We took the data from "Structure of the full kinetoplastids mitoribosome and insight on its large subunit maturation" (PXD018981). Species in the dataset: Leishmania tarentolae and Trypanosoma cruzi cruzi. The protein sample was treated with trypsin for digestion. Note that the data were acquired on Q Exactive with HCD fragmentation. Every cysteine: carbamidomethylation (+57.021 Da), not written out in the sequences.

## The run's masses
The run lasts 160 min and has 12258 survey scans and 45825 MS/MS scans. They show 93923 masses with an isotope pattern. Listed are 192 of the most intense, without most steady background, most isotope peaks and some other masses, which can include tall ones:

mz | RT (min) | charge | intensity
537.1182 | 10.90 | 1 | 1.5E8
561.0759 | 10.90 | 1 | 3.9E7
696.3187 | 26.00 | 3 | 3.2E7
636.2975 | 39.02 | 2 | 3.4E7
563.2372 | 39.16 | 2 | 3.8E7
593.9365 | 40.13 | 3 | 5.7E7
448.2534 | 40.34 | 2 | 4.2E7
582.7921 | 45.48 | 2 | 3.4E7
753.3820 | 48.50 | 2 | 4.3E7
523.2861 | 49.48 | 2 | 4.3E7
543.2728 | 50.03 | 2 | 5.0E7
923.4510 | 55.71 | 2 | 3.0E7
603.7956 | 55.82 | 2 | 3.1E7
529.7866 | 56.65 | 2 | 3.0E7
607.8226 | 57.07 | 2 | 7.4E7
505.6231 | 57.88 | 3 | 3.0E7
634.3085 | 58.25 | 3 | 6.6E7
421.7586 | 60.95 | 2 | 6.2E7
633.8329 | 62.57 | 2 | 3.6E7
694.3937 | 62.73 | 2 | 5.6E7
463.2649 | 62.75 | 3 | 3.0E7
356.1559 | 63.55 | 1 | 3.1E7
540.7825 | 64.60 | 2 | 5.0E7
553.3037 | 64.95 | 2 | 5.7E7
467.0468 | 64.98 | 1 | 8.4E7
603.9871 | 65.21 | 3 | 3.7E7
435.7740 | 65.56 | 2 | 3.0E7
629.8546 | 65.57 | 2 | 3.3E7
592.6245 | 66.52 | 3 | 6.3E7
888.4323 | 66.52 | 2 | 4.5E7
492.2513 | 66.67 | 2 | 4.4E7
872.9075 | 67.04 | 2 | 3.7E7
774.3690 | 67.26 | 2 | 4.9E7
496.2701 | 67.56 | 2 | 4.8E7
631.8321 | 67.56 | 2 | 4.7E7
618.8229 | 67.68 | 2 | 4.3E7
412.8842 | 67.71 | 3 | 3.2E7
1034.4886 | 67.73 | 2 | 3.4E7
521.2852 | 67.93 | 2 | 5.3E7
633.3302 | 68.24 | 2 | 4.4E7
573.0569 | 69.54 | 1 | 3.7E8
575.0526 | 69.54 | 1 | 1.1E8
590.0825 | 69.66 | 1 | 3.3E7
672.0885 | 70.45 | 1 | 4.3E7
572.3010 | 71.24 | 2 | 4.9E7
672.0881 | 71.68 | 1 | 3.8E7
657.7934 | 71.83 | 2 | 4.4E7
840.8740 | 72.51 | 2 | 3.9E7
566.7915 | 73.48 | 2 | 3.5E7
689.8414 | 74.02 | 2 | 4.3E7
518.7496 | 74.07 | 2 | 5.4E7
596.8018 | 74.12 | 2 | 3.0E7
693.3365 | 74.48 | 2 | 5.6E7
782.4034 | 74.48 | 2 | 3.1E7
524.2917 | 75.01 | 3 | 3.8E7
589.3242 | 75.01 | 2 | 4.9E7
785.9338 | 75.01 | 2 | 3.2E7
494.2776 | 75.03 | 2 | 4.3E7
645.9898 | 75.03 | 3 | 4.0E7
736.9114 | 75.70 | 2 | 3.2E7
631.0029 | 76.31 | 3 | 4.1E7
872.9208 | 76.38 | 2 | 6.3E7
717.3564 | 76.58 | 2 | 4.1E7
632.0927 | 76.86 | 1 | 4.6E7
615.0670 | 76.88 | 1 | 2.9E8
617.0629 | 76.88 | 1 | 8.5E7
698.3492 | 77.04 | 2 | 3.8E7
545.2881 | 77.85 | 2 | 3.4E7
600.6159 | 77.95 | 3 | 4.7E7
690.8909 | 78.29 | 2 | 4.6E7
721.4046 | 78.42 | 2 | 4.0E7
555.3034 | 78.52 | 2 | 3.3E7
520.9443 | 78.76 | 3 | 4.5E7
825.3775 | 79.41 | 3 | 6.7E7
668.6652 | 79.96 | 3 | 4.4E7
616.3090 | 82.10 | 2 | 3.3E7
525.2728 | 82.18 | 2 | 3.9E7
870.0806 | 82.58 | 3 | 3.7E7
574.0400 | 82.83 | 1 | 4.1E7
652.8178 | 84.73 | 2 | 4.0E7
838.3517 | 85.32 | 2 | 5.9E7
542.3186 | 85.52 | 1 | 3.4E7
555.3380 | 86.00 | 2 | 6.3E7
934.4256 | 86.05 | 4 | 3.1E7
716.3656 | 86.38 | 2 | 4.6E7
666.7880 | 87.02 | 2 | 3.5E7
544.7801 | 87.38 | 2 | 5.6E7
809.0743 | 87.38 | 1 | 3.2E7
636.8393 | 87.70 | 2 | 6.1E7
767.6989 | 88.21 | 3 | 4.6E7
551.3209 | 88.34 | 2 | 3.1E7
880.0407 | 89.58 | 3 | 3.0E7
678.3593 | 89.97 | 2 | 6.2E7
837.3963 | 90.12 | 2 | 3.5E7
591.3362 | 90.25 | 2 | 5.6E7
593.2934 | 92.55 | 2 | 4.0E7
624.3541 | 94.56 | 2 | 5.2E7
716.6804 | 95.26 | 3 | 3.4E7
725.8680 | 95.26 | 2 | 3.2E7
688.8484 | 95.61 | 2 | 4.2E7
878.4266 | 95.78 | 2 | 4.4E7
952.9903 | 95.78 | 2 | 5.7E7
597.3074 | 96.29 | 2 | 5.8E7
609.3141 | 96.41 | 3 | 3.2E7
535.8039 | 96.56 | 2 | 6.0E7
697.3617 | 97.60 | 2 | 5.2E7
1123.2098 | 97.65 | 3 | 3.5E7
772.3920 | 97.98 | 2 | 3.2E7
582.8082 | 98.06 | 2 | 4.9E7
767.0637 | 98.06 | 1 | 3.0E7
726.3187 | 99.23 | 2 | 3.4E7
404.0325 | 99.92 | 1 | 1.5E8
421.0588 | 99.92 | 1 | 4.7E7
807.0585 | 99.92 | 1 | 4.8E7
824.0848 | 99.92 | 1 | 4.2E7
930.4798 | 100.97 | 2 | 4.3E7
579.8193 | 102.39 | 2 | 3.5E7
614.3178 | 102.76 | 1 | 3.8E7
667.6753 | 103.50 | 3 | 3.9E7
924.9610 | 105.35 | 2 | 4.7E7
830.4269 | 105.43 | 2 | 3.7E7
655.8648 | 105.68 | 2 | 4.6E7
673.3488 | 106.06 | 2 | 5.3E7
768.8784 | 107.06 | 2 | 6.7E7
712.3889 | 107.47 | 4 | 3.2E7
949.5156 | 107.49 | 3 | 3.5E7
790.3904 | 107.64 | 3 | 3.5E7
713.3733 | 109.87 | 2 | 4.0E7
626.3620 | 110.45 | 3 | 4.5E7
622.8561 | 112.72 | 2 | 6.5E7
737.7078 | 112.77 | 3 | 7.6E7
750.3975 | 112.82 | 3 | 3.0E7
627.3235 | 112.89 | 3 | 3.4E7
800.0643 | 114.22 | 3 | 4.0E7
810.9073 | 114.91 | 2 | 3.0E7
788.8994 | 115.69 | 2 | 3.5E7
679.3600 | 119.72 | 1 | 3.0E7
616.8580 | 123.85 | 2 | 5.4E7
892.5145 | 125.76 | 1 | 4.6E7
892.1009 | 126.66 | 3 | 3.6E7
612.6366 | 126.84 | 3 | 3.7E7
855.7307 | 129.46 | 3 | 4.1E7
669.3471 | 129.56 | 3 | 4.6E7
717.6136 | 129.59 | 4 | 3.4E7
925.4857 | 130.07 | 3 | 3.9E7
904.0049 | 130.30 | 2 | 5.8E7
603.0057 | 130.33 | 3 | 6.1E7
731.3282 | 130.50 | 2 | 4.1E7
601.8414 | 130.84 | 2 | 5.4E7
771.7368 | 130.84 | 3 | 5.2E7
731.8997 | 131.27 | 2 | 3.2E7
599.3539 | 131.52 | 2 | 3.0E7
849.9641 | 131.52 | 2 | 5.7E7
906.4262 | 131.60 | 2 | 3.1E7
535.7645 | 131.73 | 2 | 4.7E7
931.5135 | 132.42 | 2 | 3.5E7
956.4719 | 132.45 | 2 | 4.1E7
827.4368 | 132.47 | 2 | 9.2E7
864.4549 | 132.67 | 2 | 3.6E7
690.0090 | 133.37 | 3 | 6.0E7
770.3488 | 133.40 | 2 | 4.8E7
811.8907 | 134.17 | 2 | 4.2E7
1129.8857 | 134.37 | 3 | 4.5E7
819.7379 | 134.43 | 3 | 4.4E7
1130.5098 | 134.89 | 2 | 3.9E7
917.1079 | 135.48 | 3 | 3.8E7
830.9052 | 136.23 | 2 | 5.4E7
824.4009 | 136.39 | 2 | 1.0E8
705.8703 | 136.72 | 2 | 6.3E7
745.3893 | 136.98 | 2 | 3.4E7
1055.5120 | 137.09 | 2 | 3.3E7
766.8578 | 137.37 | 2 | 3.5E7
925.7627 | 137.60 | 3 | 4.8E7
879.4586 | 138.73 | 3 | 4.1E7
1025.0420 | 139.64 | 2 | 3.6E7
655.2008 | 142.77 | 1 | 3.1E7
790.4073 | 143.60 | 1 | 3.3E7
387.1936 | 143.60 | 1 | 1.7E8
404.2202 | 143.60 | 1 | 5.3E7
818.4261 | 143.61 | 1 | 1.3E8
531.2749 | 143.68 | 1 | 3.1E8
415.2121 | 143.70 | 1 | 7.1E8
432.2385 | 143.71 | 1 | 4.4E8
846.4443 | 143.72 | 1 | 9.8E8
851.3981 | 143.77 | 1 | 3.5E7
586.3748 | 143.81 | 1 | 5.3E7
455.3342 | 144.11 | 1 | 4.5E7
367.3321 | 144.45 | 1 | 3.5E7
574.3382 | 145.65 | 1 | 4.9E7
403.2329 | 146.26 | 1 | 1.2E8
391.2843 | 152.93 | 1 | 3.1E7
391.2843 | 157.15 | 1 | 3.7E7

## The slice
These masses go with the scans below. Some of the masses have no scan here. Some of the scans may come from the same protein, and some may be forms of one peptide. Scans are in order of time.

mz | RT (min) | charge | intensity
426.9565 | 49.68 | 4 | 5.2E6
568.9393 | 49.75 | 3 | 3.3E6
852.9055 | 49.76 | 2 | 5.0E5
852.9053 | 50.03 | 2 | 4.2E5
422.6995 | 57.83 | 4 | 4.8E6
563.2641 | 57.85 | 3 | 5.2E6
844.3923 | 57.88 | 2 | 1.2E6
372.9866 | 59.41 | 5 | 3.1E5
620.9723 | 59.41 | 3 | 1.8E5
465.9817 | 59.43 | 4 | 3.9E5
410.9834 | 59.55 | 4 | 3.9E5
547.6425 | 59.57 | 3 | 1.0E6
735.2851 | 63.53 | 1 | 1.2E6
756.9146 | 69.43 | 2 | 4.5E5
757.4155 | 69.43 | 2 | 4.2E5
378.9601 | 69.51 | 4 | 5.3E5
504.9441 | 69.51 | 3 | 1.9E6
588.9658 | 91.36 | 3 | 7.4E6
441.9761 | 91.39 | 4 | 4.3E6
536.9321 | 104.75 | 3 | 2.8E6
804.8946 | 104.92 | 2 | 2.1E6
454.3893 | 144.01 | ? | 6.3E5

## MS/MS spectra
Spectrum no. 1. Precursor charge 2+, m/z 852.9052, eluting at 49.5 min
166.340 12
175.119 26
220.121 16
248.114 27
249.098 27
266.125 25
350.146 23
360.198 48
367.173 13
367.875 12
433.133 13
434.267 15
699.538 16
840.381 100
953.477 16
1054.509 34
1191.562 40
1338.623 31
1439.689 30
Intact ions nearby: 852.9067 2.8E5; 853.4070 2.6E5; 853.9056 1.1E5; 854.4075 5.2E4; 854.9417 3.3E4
Plausible peptides:
* QHTFHTLPMHDANR: 99%
Protein: Uncharacterized protein (LtaPh_1015100, A0A640KAA9)
Assignments: y1+ at 175.12, b2-H2O+ at 248.11, b2-NH3+ at 249.10, b2+ at 266.13, b3-NH3+ at 350.15, y3+ at 360.20, b3+ at 367.17, y7+ at 840.38, y8+ at 953.48, y9+ at 1054.51, y10+ at 1191.56, y11+ at 1338.62, y12+ at 1439.69

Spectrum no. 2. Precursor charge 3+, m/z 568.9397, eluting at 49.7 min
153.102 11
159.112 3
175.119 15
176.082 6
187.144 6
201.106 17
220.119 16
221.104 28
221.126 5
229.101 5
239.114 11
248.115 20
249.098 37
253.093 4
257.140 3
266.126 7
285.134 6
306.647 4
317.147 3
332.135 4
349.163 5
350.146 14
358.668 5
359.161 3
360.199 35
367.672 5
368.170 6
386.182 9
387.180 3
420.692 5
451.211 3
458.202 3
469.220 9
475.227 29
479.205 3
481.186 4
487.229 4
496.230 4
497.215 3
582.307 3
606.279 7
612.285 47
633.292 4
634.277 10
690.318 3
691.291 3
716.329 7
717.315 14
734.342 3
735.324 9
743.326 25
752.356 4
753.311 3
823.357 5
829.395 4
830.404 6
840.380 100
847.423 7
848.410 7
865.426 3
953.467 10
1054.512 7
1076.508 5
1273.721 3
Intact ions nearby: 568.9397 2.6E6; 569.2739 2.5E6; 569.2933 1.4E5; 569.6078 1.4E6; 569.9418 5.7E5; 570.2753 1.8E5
The same neutral mass as scan 1, at another charge and at about the same time. Recurring here: that scan's b2+, y1+, y3+, y7+, y8+ and y9+.
Plausible peptides:
* QHTFHTLPMHDANR: 99%
Protein: Uncharacterized protein (LtaPh_1015100, A0A640KAA9)
Assignments: y1+ at 175.12, int(PM-CO) at 201.11, int(HT-H2O) at 221.10, int(PM) at 229.10, int(HT) at 239.11, b2-H2O+ at 248.12, b2-NH3+ at 249.10, int(HD) at 253.09, int(FH-CO) at 257.14, b2+ at 266.13, int(FH) at 285.13, y5++ at 306.65, b5-H2O++ at 317.15, b3-H2O+ at 349.16, b3-NH3+ at 350.15, y3+ at 360.20, b6-H2O++ at 367.67, int(HTF-H2O) at 368.17, int(HTF) at 386.18, y7++ at 420.69, y4-NH3+ at 458.20, y4+ at 475.23, int(PMHD) at 481.19, int(TFHT) at 487.23, b4-H2O+ at 496.23, b4-NH3+ at 497.22, y5+ at 612.29, b5-H2O+ at 633.29, b5-NH3+ at 634.28, b6-H2O+ at 734.34, b6-NH3+ at 735.32, y6+ at 743.33, y7-NH3+ at 823.36, y7+ at 840.38, b7-H2O+ at 847.42, b7-NH3+ at 848.41, b7+ at 865.43, y8+ at 953.47, y9+ at 1054.51, b9-NH3+ at 1076.51

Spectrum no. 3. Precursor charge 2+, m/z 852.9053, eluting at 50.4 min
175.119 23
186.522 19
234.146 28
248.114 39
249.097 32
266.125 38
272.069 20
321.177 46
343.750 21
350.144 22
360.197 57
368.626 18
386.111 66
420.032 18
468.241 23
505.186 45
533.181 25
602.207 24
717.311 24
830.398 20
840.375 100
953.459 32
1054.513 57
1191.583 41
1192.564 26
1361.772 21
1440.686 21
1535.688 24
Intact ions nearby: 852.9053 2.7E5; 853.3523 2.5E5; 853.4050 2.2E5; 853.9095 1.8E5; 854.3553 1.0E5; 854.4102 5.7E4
Same precursor as scan 1. The peaks in common include scan 1's b2+, y1+, y3+, y7+, y8+, y9+ and y10+.
Plausible peptides:
* QHTFHTLPMHDANR: 99%
Protein: Uncharacterized protein (LtaPh_1015100, A0A640KAA9)
Assignments: y1+ at 175.12, b2-H2O+ at 248.11, b2-NH3+ at 249.10, b2+ at 266.13, b3-NH3+ at 350.14, y3+ at 360.20, y7+ at 840.38, y8+ at 953.46, y9+ at 1054.51, y10+ at 1191.58

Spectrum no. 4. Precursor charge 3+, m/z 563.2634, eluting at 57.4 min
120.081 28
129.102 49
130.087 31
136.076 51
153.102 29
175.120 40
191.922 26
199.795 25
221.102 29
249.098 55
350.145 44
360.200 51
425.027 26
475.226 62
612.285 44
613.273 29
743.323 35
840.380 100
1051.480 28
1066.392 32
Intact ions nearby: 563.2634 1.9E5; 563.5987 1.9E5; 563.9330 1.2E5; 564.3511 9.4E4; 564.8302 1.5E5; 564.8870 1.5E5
Relative to scan 1, the neutral mass is about 17.03 Da lighter. The peaks in common include scan 1's y1+, y3+ and y7+. Shifted by that mass: that scan's b2+ to 249.10, b3+ to 350.15.
Plausible peptides:
* (pyro)-QHTFHTLPMHDANR: 99%
Protein: Uncharacterized protein (LtaPh_1015100, A0A640KAA9)
Assignments: imm. F at 120.08, y1+ at 175.12, a2+ at 221.10, b2+ at 249.10, b3+ at 350.15, y3+ at 360.20, y4+ at 475.23, y5+ at 612.29, y6+ at 743.32, y7+ at 840.38

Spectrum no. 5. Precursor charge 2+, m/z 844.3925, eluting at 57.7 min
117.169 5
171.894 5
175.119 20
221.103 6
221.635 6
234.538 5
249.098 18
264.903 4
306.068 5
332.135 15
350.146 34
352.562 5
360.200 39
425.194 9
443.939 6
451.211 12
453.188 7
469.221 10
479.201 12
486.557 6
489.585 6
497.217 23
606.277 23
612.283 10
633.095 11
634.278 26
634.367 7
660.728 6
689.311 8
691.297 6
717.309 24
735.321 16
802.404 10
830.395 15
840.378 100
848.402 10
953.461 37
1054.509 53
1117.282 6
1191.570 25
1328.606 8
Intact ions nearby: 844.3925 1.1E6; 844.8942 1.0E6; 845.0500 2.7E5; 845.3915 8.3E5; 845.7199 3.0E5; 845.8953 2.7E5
The same neutral mass as scan 4, in a different charge state and at about the same time. The peaks in common include scan 4's b2+, b3+, y1+, y3+, y5+ and y7+.
Plausible peptides:
* (pyro)-QHTFHTLPMHDANR: 99%
Protein: Uncharacterized protein (LtaPh_1015100, A0A640KAA9)
Assignments: y1+ at 175.12, a2+ at 221.10, b2+ at 249.10, b3-H2O+ at 332.14, b3+ at 350.15, y3+ at 360.20, a4+ at 469.22, b4-H2O+ at 479.20, b4+ at 497.22, a5+ at 606.28, y5+ at 612.28, b5+ at 634.28, b6-H2O+ at 717.31, b6+ at 735.32, b7-H2O+ at 830.40, y7+ at 840.38, b7+ at 848.40, y8+ at 953.46, y9+ at 1054.51, y10+ at 1191.57

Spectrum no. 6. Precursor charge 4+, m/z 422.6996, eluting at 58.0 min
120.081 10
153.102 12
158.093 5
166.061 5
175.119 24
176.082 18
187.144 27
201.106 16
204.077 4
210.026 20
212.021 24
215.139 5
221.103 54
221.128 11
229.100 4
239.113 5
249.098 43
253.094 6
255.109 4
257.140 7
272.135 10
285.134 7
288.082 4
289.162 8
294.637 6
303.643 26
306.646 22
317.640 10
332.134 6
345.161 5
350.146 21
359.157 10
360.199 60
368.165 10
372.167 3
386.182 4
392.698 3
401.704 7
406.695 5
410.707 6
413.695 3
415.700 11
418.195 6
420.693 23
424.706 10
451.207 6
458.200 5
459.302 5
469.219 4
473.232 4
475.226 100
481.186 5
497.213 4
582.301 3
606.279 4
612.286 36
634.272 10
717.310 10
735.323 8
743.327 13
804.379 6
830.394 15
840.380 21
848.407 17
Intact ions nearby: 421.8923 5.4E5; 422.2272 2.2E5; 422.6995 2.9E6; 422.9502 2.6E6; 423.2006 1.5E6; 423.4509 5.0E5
Same neutral mass as scan 4, at another charge. Shared peaks include scan 4's b2+, b3+, y1+, y3+, y4+, y5+, y6+ and y7+.
Plausible peptides:
* (pyro)-QHTFHTLPMHDANR: 99%
Protein: Uncharacterized protein (LtaPh_1015100, A0A640KAA9)
Assignments: imm. F at 120.08, y1-NH3+ at 158.09, y1+ at 175.12, int(TL-CO) at 187.14, int(PM-CO) at 201.11, int(TL) at 215.14, a2+ at 221.10, int(PM) at 229.10, int(HT) at 239.11, b2+ at 249.10, int(HD) at 253.09, int(FH-CO) at 257.14, y2-NH3+ at 272.14, int(FH) at 285.13, y2+ at 289.16, y5++ at 306.65, b5++ at 317.64, b3-H2O+ at 332.13, b3+ at 350.15, b6-H2O++ at 359.16, y3+ at 360.20, b6++ at 368.17, y6++ at 372.17, int(HTF) at 386.18, b7-H2O++ at 415.70, precursor-H2O++++ at 418.20, y7++ at 420.69, b7++ at 424.71, y4-NH3+ at 458.20, a4+ at 469.22, b8++ at 473.23, y4+ at 475.23, int(PMHD) at 481.19, b4+ at 497.21, a5+ at 606.28, y5+ at 612.29, b5+ at 634.27, b6-H2O+ at 717.31, b6+ at 735.32, y6+ at 743.33, b7-H2O+ at 830.39, y7+ at 840.38, b7+ at 848.41

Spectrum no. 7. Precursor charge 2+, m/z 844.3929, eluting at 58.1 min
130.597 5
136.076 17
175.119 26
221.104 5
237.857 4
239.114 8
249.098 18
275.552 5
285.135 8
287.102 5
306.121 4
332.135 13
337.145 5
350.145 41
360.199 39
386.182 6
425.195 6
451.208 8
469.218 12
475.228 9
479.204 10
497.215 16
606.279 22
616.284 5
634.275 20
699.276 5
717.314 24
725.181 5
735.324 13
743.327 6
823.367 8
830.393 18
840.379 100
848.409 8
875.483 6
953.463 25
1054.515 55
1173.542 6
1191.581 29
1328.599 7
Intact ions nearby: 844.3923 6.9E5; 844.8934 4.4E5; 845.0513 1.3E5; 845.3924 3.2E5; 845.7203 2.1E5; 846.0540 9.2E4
The same precursor as scan 5 and at about the same time. Shared peaks include scan 5's b6+, b7+, y1+, y3+, y7+, y8+, y9+ and y10+.
Plausible peptides:
* (pyro)-QHTFHTLPMHDANR: 99%
Protein: Uncharacterized protein (LtaPh_1015100, A0A640KAA9)
Assignments: y1+ at 175.12, a2+ at 221.10, int(HT) at 239.11, b2+ at 249.10, int(FH) at 285.14, b3-H2O+ at 332.14, b3+ at 350.15, y3+ at 360.20, int(HTF) at 386.18, a4+ at 469.22, y4+ at 475.23, b4-H2O+ at 479.20, b4+ at 497.22, a5+ at 606.28, b5+ at 634.28, b6-H2O+ at 717.31, b6+ at 735.32, y6+ at 743.33, b7-H2O+ at 830.39, y7+ at 840.38, b7+ at 848.41, y8+ at 953.46, y9+ at 1054.52, y10+ at 1191.58, b11+ at 1328.60

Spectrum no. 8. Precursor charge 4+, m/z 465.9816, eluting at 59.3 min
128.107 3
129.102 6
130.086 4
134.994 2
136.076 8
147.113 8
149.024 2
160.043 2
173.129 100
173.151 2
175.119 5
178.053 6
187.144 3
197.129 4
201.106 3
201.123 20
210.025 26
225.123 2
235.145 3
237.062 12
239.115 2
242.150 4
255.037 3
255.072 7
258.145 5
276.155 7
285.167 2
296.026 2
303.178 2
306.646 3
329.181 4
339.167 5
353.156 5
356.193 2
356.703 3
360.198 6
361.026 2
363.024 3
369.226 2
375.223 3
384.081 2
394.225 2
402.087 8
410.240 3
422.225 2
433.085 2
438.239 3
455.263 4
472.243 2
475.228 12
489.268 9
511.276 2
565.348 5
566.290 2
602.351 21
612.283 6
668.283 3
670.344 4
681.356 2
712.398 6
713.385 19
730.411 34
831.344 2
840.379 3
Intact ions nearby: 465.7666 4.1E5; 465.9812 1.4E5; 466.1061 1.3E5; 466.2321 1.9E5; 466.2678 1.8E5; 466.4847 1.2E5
Against scan 2, this peptide measures about 156.10 Da heavier. Recurring here: that scan's y1+, y3+, y4+, y5+, y5++ and y7+. Moved by the same mass: scan 2's b2+ to 422.23 (b3+ here).
Plausible peptides:
* RQHTFHTLPMHDANR: 90%
Protein: Uncharacterized protein (LtaPh_1015100, A0A640KAA9)
Assignments: y1+ at 175.12, b2+ at 285.17, y5++ at 306.65, y3+ at 360.20, b3+ at 422.23, y4+ at 475.23, b8++ at 511.28, y5+ at 612.28, b5+ at 670.34, y7+ at 840.38

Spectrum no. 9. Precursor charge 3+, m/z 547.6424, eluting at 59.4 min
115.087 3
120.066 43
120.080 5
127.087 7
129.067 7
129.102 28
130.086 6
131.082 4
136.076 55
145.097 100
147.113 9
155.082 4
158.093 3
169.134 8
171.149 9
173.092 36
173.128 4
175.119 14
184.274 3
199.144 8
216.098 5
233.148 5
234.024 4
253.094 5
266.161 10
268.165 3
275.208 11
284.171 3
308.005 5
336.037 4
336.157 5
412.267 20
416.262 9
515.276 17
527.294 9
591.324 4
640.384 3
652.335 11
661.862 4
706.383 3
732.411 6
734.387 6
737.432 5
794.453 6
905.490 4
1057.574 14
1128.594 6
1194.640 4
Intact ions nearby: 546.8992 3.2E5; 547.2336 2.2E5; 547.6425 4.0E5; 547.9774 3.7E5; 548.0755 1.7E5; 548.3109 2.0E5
Plausible peptides:
* TAYLREIGPIDHKK: 99%
Protein: Uncharacterized protein (LtaPh_1015100, A0A640KAA9)
Assignments: y1-H2O+ at 129.10, y1-NH3+ at 130.09, imm. Y at 136.08, a2+ at 145.10, y1+ at 147.11, b2-H2O+ at 155.08, b2+ at 173.09, int(DH) at 253.09, int(HK) at 266.16, int(IGP) at 268.17, y2+ at 275.21, b3+ at 336.16, y3+ at 412.27, y4+ at 527.29, int(PIDHK) at 591.32, y5+ at 640.38, b6+ at 734.39, y6+ at 737.43, y7+ at 794.45

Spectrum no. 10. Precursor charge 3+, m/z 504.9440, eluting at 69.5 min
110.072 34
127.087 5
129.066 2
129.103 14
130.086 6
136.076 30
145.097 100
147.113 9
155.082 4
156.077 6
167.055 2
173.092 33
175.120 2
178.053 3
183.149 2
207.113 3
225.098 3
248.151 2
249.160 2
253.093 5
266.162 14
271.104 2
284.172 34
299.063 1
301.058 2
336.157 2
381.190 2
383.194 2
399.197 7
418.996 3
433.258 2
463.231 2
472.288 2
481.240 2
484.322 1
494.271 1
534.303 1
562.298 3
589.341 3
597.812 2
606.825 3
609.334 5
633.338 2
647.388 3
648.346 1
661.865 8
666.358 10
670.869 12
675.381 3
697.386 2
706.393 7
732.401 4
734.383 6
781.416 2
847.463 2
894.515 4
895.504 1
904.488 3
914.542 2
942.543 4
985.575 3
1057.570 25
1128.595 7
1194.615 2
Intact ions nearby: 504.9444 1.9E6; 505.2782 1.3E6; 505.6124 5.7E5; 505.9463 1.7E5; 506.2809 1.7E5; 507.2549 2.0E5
Compared with scan 9, the neutral mass is about 128.10 Da lighter. Shared peaks include that scan's b2+, b3+, b6+ and y1+. Shifted by that mass: scan 9's y3+ to 284.17 (y2+ here), y4+ to 399.20 (y3+ here), y6+ to 609.33 (y5+ here), y7+ to 666.36 (y6+ here).
Plausible peptides:
* TAYLREIGPIDHK: 99%
Protein: Uncharacterized protein (LtaPh_1015100, A0A640KAA9)
Assignments: imm. H at 110.07, y1-H2O+ at 129.10, y1-NH3+ at 130.09, imm. Y at 136.08, a2+ at 145.10, y1+ at 147.11, b2-H2O+ at 155.08, b2+ at 173.09, int(DH-CO) at 225.10, int(DH) at 253.09, y2-H2O+ at 266.16, y2+ at 284.17, b3+ at 336.16, y3-H2O+ at 381.19, int(GPID) at 383.19, y3+ at 399.20, int(YLR) at 433.26, int(PIDH) at 463.23, y4-H2O+ at 494.27, int(YLRE) at 562.30, y10++ at 589.34, b11-NH3++ at 606.83, y5+ at 609.33, y6-H2O+ at 648.35, y11-H2O++ at 661.87, y6+ at 666.36, y11++ at 670.87, y12-H2O++ at 697.39, y12++ at 706.39, b6+ at 734.38, b7+ at 847.46, b8+ at 904.49

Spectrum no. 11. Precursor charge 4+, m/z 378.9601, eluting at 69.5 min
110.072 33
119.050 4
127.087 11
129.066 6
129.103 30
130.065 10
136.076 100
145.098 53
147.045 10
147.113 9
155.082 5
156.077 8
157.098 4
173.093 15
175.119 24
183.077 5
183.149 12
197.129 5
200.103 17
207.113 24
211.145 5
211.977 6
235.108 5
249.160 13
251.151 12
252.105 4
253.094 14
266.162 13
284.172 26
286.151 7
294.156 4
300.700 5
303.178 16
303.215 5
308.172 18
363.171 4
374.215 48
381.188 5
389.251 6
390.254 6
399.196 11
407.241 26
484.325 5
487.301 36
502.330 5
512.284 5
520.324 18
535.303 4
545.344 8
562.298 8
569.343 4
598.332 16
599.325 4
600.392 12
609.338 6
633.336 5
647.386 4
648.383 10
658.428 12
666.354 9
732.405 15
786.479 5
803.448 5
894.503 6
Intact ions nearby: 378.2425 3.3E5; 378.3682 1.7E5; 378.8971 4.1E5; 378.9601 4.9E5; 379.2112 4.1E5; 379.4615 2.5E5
Same neutral mass as scan 10, in a different charge state and at about the same time. Recurring here: that scan's b2+, y1+, y2+, y3+, y5+ and y6+.
Plausible peptides:
* TAYLREIGPIDHK: 99%
Protein: Uncharacterized protein (LtaPh_1015100, A0A640KAA9)
Assignments: imm. H at 110.07, y1-H2O+ at 129.10, imm. Y at 136.08, a2+ at 145.10, y1+ at 147.11, b2-H2O+ at 155.08, b2+ at 173.09, y3++ at 200.10, y2-H2O+ at 266.16, y2+ at 284.17, b5++ at 303.18, y3-H2O+ at 381.19, y3+ at 399.20, y4+ at 512.28, int(YLRE) at 562.30, y5+ at 609.34, y6+ at 666.35

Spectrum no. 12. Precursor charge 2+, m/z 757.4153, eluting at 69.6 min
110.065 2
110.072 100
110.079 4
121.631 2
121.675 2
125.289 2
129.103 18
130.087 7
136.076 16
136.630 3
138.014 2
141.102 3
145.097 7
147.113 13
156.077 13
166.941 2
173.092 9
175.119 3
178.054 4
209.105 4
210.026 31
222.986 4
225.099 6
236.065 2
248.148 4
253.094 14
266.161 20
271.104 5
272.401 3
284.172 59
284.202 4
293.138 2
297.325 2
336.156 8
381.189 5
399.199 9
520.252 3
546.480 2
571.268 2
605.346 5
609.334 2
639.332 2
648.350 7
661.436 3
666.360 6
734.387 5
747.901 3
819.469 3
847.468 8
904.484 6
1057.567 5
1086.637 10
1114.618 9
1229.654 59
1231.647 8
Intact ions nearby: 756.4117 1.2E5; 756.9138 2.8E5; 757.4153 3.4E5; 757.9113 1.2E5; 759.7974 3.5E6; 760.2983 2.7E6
Plausible peptides:
* TAYLREIGPIDHK at M+1: 99%
Protein: Uncharacterized protein (LtaPh_1015100, A0A640KAA9)
Assignments: imm. H at 110.07, y1-H2O+ at 129.10, y1-NH3+ at 130.09, imm. Y at 136.08, a2+ at 145.10, y1+ at 147.11, b2+ at 173.09, int(DH-CO) at 225.10, int(DH) at 253.09, y2-H2O+ at 266.16, y2+ at 284.17, b3+ at 336.16, y3-H2O+ at 381.19, y3+ at 399.20, b5+ at 605.35, y5+ at 609.33, y6-H2O+ at 648.35, y6+ at 666.36, b6+ at 734.39, precursor-H2O++ at 747.90, a7+ at 819.47, b7+ at 847.47, b8+ at 904.48, a10+ at 1086.64, b10+ at 1114.62, b11+ at 1229.65

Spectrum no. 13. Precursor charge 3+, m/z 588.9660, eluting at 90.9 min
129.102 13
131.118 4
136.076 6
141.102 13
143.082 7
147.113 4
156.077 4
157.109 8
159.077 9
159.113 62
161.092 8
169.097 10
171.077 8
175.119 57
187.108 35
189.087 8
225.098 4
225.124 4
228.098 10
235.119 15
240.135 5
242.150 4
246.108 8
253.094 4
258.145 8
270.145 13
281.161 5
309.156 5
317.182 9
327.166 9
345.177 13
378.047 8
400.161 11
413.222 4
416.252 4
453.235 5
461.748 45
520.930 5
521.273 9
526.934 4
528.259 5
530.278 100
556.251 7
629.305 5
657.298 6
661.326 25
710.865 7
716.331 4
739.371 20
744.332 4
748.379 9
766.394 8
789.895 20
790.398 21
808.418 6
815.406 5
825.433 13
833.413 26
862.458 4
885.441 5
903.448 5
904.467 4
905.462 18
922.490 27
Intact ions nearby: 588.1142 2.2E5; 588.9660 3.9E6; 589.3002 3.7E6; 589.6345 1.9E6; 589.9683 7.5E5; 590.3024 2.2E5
Plausible peptides:
* VSTGVFDHPPFSYRR: 99%
Protein: Uncharacterized protein (LtaPh_1015100, A0A640KAA9)
Assignments: imm. Y at 136.08, y1-H2O+ at 157.11, int(TG) at 159.08, a2+ at 159.11, int(ST-CO) at 161.09, b2-H2O+ at 169.10, int(ST-H2O) at 171.08, y1+ at 175.12, b2+ at 187.11, int(ST) at 189.09, int(DH-CO) at 225.10, int(STG-H2O) at 228.10, int(HP) at 235.12, int(TGV-H2O) at 240.14, int(STG) at 246.11, int(DH) at 253.09, int(TGV) at 258.15, b3-H2O+ at 270.15, a4+ at 317.18, b4-H2O+ at 327.17, b4+ at 345.18, int(FDH) at 400.16, y6++ at 413.22, y7-NH3++ at 453.24, y7++ at 461.75, y8-H2O++ at 521.27, y13+++ at 526.93, y8++ at 530.28, y10++ at 661.33, y11++ at 710.87, y12++ at 739.37, int(PPFSYR) at 748.38, y13++ at 789.90, y13++ isotope at 790.40, y6-NH3+ at 808.42, y6+ at 825.43, y14++ at 833.41, y7-NH3+ at 905.46, y7+ at 922.49

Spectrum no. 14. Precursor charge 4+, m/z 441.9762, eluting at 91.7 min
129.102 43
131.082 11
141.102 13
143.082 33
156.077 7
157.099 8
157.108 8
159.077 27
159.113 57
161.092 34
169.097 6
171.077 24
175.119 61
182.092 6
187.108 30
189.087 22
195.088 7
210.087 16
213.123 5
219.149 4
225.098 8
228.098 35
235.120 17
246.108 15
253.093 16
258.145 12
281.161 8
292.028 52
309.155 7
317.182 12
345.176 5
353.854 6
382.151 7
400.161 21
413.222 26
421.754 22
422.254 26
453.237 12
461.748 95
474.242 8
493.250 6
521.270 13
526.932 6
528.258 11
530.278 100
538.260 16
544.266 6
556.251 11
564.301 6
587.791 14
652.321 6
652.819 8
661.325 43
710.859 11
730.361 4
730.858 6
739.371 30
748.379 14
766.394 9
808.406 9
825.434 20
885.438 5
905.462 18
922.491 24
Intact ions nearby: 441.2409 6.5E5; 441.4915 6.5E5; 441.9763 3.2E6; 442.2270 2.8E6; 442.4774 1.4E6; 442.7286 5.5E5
The same neutral mass as scan 13, at another charge. The peaks in common include that scan's y6++, y7+, y7++, y8++, y10++, y11++, y12++ and y13+++.
Plausible peptides:
* VSTGVFDHPPFSYRR: 99%
Protein: Uncharacterized protein (LtaPh_1015100, A0A640KAA9)
Assignments: int(GV-CO) at 129.10, int(TG-CO) at 131.08, int(GV) at 157.10, y1-H2O+ at 157.11, int(TG) at 159.08, a2+ at 159.11, int(ST-CO) at 161.09, b2-H2O+ at 169.10, int(ST-H2O) at 171.08, y1+ at 175.12, b2+ at 187.11, int(ST) at 189.09, int(DH-CO) at 225.10, int(STG-H2O) at 228.10, int(HP) at 235.12, int(STG) at 246.11, int(DH) at 253.09, int(TGV) at 258.15, a4+ at 317.18, b4+ at 345.18, y8+++ at 353.85, int(FDH) at 400.16, y6++ at 413.22, y7-NH3++ at 453.24, y7++ at 461.75, y11+++ at 474.24, y12+++ at 493.25, y8-H2O++ at 521.27, y13+++ at 526.93, y8++ at 530.28, y9++ at 587.79, y10-H2O++ at 652.32, y10-H2O++ isotope at 652.82, y10++ at 661.33, y11++ at 710.86, y12-H2O++ at 730.36, y12-NH3++ at 730.86, y12++ at 739.37, int(PPFSYR) at 748.38, y6-NH3+ at 808.41, y6+ at 825.43, y7-NH3+ at 905.46, y7+ at 922.49

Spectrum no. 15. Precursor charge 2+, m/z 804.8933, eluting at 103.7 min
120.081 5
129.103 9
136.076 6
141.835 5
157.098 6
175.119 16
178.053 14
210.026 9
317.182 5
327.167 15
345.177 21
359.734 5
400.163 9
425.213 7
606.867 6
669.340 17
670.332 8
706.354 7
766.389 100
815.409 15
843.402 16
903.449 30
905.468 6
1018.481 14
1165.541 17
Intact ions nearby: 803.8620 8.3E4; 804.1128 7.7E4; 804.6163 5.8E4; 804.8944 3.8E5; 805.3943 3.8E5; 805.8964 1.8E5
Relative to scan 14, the neutral mass is about 156.10 Da lighter. Shared peaks include scan 14's b4+ and y1+. Moved by the same mass: scan 14's y6+ to 669.34 (y5+ here), y7+ to 766.39 (y6+ here).
Plausible peptides:
* VSTGVFDHPPFSYR: 99%
Protein: Uncharacterized protein (LtaPh_1015100, A0A640KAA9)
Assignments: imm. F at 120.08, int(GV-CO) at 129.10, imm. Y at 136.08, int(GV) at 157.10, y1+ at 175.12, a4+ at 317.18, b4-H2O+ at 327.17, b4+ at 345.18, int(FDH) at 400.16, y3+ at 425.21, y5+ at 669.34, y6+ at 766.39, a8+ at 815.41, b8+ at 843.40, y7+ at 903.45, y8+ at 1018.48, y9+ at 1165.54

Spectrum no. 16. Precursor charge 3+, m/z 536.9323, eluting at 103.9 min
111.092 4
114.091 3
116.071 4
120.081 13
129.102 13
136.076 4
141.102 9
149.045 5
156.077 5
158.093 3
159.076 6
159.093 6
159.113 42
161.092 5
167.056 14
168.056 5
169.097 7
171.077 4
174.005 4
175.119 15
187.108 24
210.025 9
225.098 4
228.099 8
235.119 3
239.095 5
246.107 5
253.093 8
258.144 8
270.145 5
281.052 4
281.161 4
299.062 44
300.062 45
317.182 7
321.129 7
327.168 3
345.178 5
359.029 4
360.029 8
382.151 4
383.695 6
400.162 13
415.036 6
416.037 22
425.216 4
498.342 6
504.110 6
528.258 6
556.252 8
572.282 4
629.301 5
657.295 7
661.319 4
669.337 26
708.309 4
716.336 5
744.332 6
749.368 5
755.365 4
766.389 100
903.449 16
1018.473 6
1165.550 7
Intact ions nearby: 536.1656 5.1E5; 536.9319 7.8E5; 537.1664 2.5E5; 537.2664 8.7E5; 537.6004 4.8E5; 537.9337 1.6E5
The same neutral mass as scan 15, at another charge and at about the same time. The peaks in common include scan 15's b4+, y1+, y3+, y5+, y6+, y7+, y8+ and y9+.
Plausible peptides:
* VSTGVFDHPPFSYR: 99%
Protein: Uncharacterized protein (LtaPh_1015100, A0A640KAA9)
Assignments: imm. F at 120.08, imm. Y at 136.08, y1-NH3+ at 158.09, int(TG) at 159.08, a2+ at 159.11, b2-H2O+ at 169.10, y1+ at 175.12, b2+ at 187.11, int(DH-CO) at 225.10, int(STG-H2O) at 228.10, int(HP) at 235.12, int(STG) at 246.11, int(DH) at 253.09, int(TGV) at 258.14, b3-H2O+ at 270.15, a4+ at 317.18, b4-H2O+ at 327.17, b4+ at 345.18, y6++ at 383.70, int(FDH) at 400.16, y3+ at 425.22, y4+ at 572.28, y11++ at 661.32, y5+ at 669.34, y6-NH3+ at 749.37, y13++ at 755.37, y6+ at 766.39, y7+ at 903.45, y8+ at 1018.47, y9+ at 1165.55

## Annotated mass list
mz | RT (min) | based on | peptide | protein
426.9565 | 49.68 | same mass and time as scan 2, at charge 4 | QHTFHTLPMHDANR | Uncharacterized protein (A0A640KAA9)
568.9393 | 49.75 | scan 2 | QHTFHTLPMHDANR | Uncharacterized protein (A0A640KAA9)
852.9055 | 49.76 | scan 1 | QHTFHTLPMHDANR | Uncharacterized protein (A0A640KAA9)
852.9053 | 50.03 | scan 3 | QHTFHTLPMHDANR | Uncharacterized protein (A0A640KAA9)
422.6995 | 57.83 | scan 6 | (pyro)-QHTFHTLPMHDANR | Uncharacterized protein (A0A640KAA9)
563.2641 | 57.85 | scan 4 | (pyro)-QHTFHTLPMHDANR | Uncharacterized protein (A0A640KAA9)
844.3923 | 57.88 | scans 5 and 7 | (pyro)-QHTFHTLPMHDANR | Uncharacterized protein (A0A640KAA9)
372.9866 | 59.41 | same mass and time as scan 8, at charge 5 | RQHTFHTLPMHDANR | Uncharacterized protein (A0A640KAA9)
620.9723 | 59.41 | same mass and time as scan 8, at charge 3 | RQHTFHTLPMHDANR | Uncharacterized protein (A0A640KAA9)
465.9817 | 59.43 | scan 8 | RQHTFHTLPMHDANR | Uncharacterized protein (A0A640KAA9)
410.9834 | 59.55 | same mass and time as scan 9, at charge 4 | TAYLREIGPIDHKK | Uncharacterized protein (A0A640KAA9)
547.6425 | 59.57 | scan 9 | TAYLREIGPIDHKK | Uncharacterized protein (A0A640KAA9)
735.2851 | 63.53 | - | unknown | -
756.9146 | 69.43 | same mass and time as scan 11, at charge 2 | TAYLREIGPIDHK | Uncharacterized protein (A0A640KAA9)
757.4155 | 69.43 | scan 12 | TAYLREIGPIDHK at M+1 | Uncharacterized protein (A0A640KAA9)
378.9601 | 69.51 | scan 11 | TAYLREIGPIDHK | Uncharacterized protein (A0A640KAA9)
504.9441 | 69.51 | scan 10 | TAYLREIGPIDHK | Uncharacterized protein (A0A640KAA9)
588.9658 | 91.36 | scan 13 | VSTGVFDHPPFSYRR | Uncharacterized protein (A0A640KAA9)
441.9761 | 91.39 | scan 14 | VSTGVFDHPPFSYRR | Uncharacterized protein (A0A640KAA9)
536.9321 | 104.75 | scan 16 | VSTGVFDHPPFSYR | Uncharacterized protein (A0A640KAA9)
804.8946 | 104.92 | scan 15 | VSTGVFDHPPFSYR | Uncharacterized protein (A0A640KAA9)
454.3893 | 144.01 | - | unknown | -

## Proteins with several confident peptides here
- Scans 1, 2, 3, 4, 5, 6, 7, 8, 9, 10, 11, 12, 13, 14, 15 and 16: 6 peptides of Uncharacterized protein (LtaPh_1015100, A0A640KAA9). These scans cover residues 84-112 and 117-130 of its 245 residues.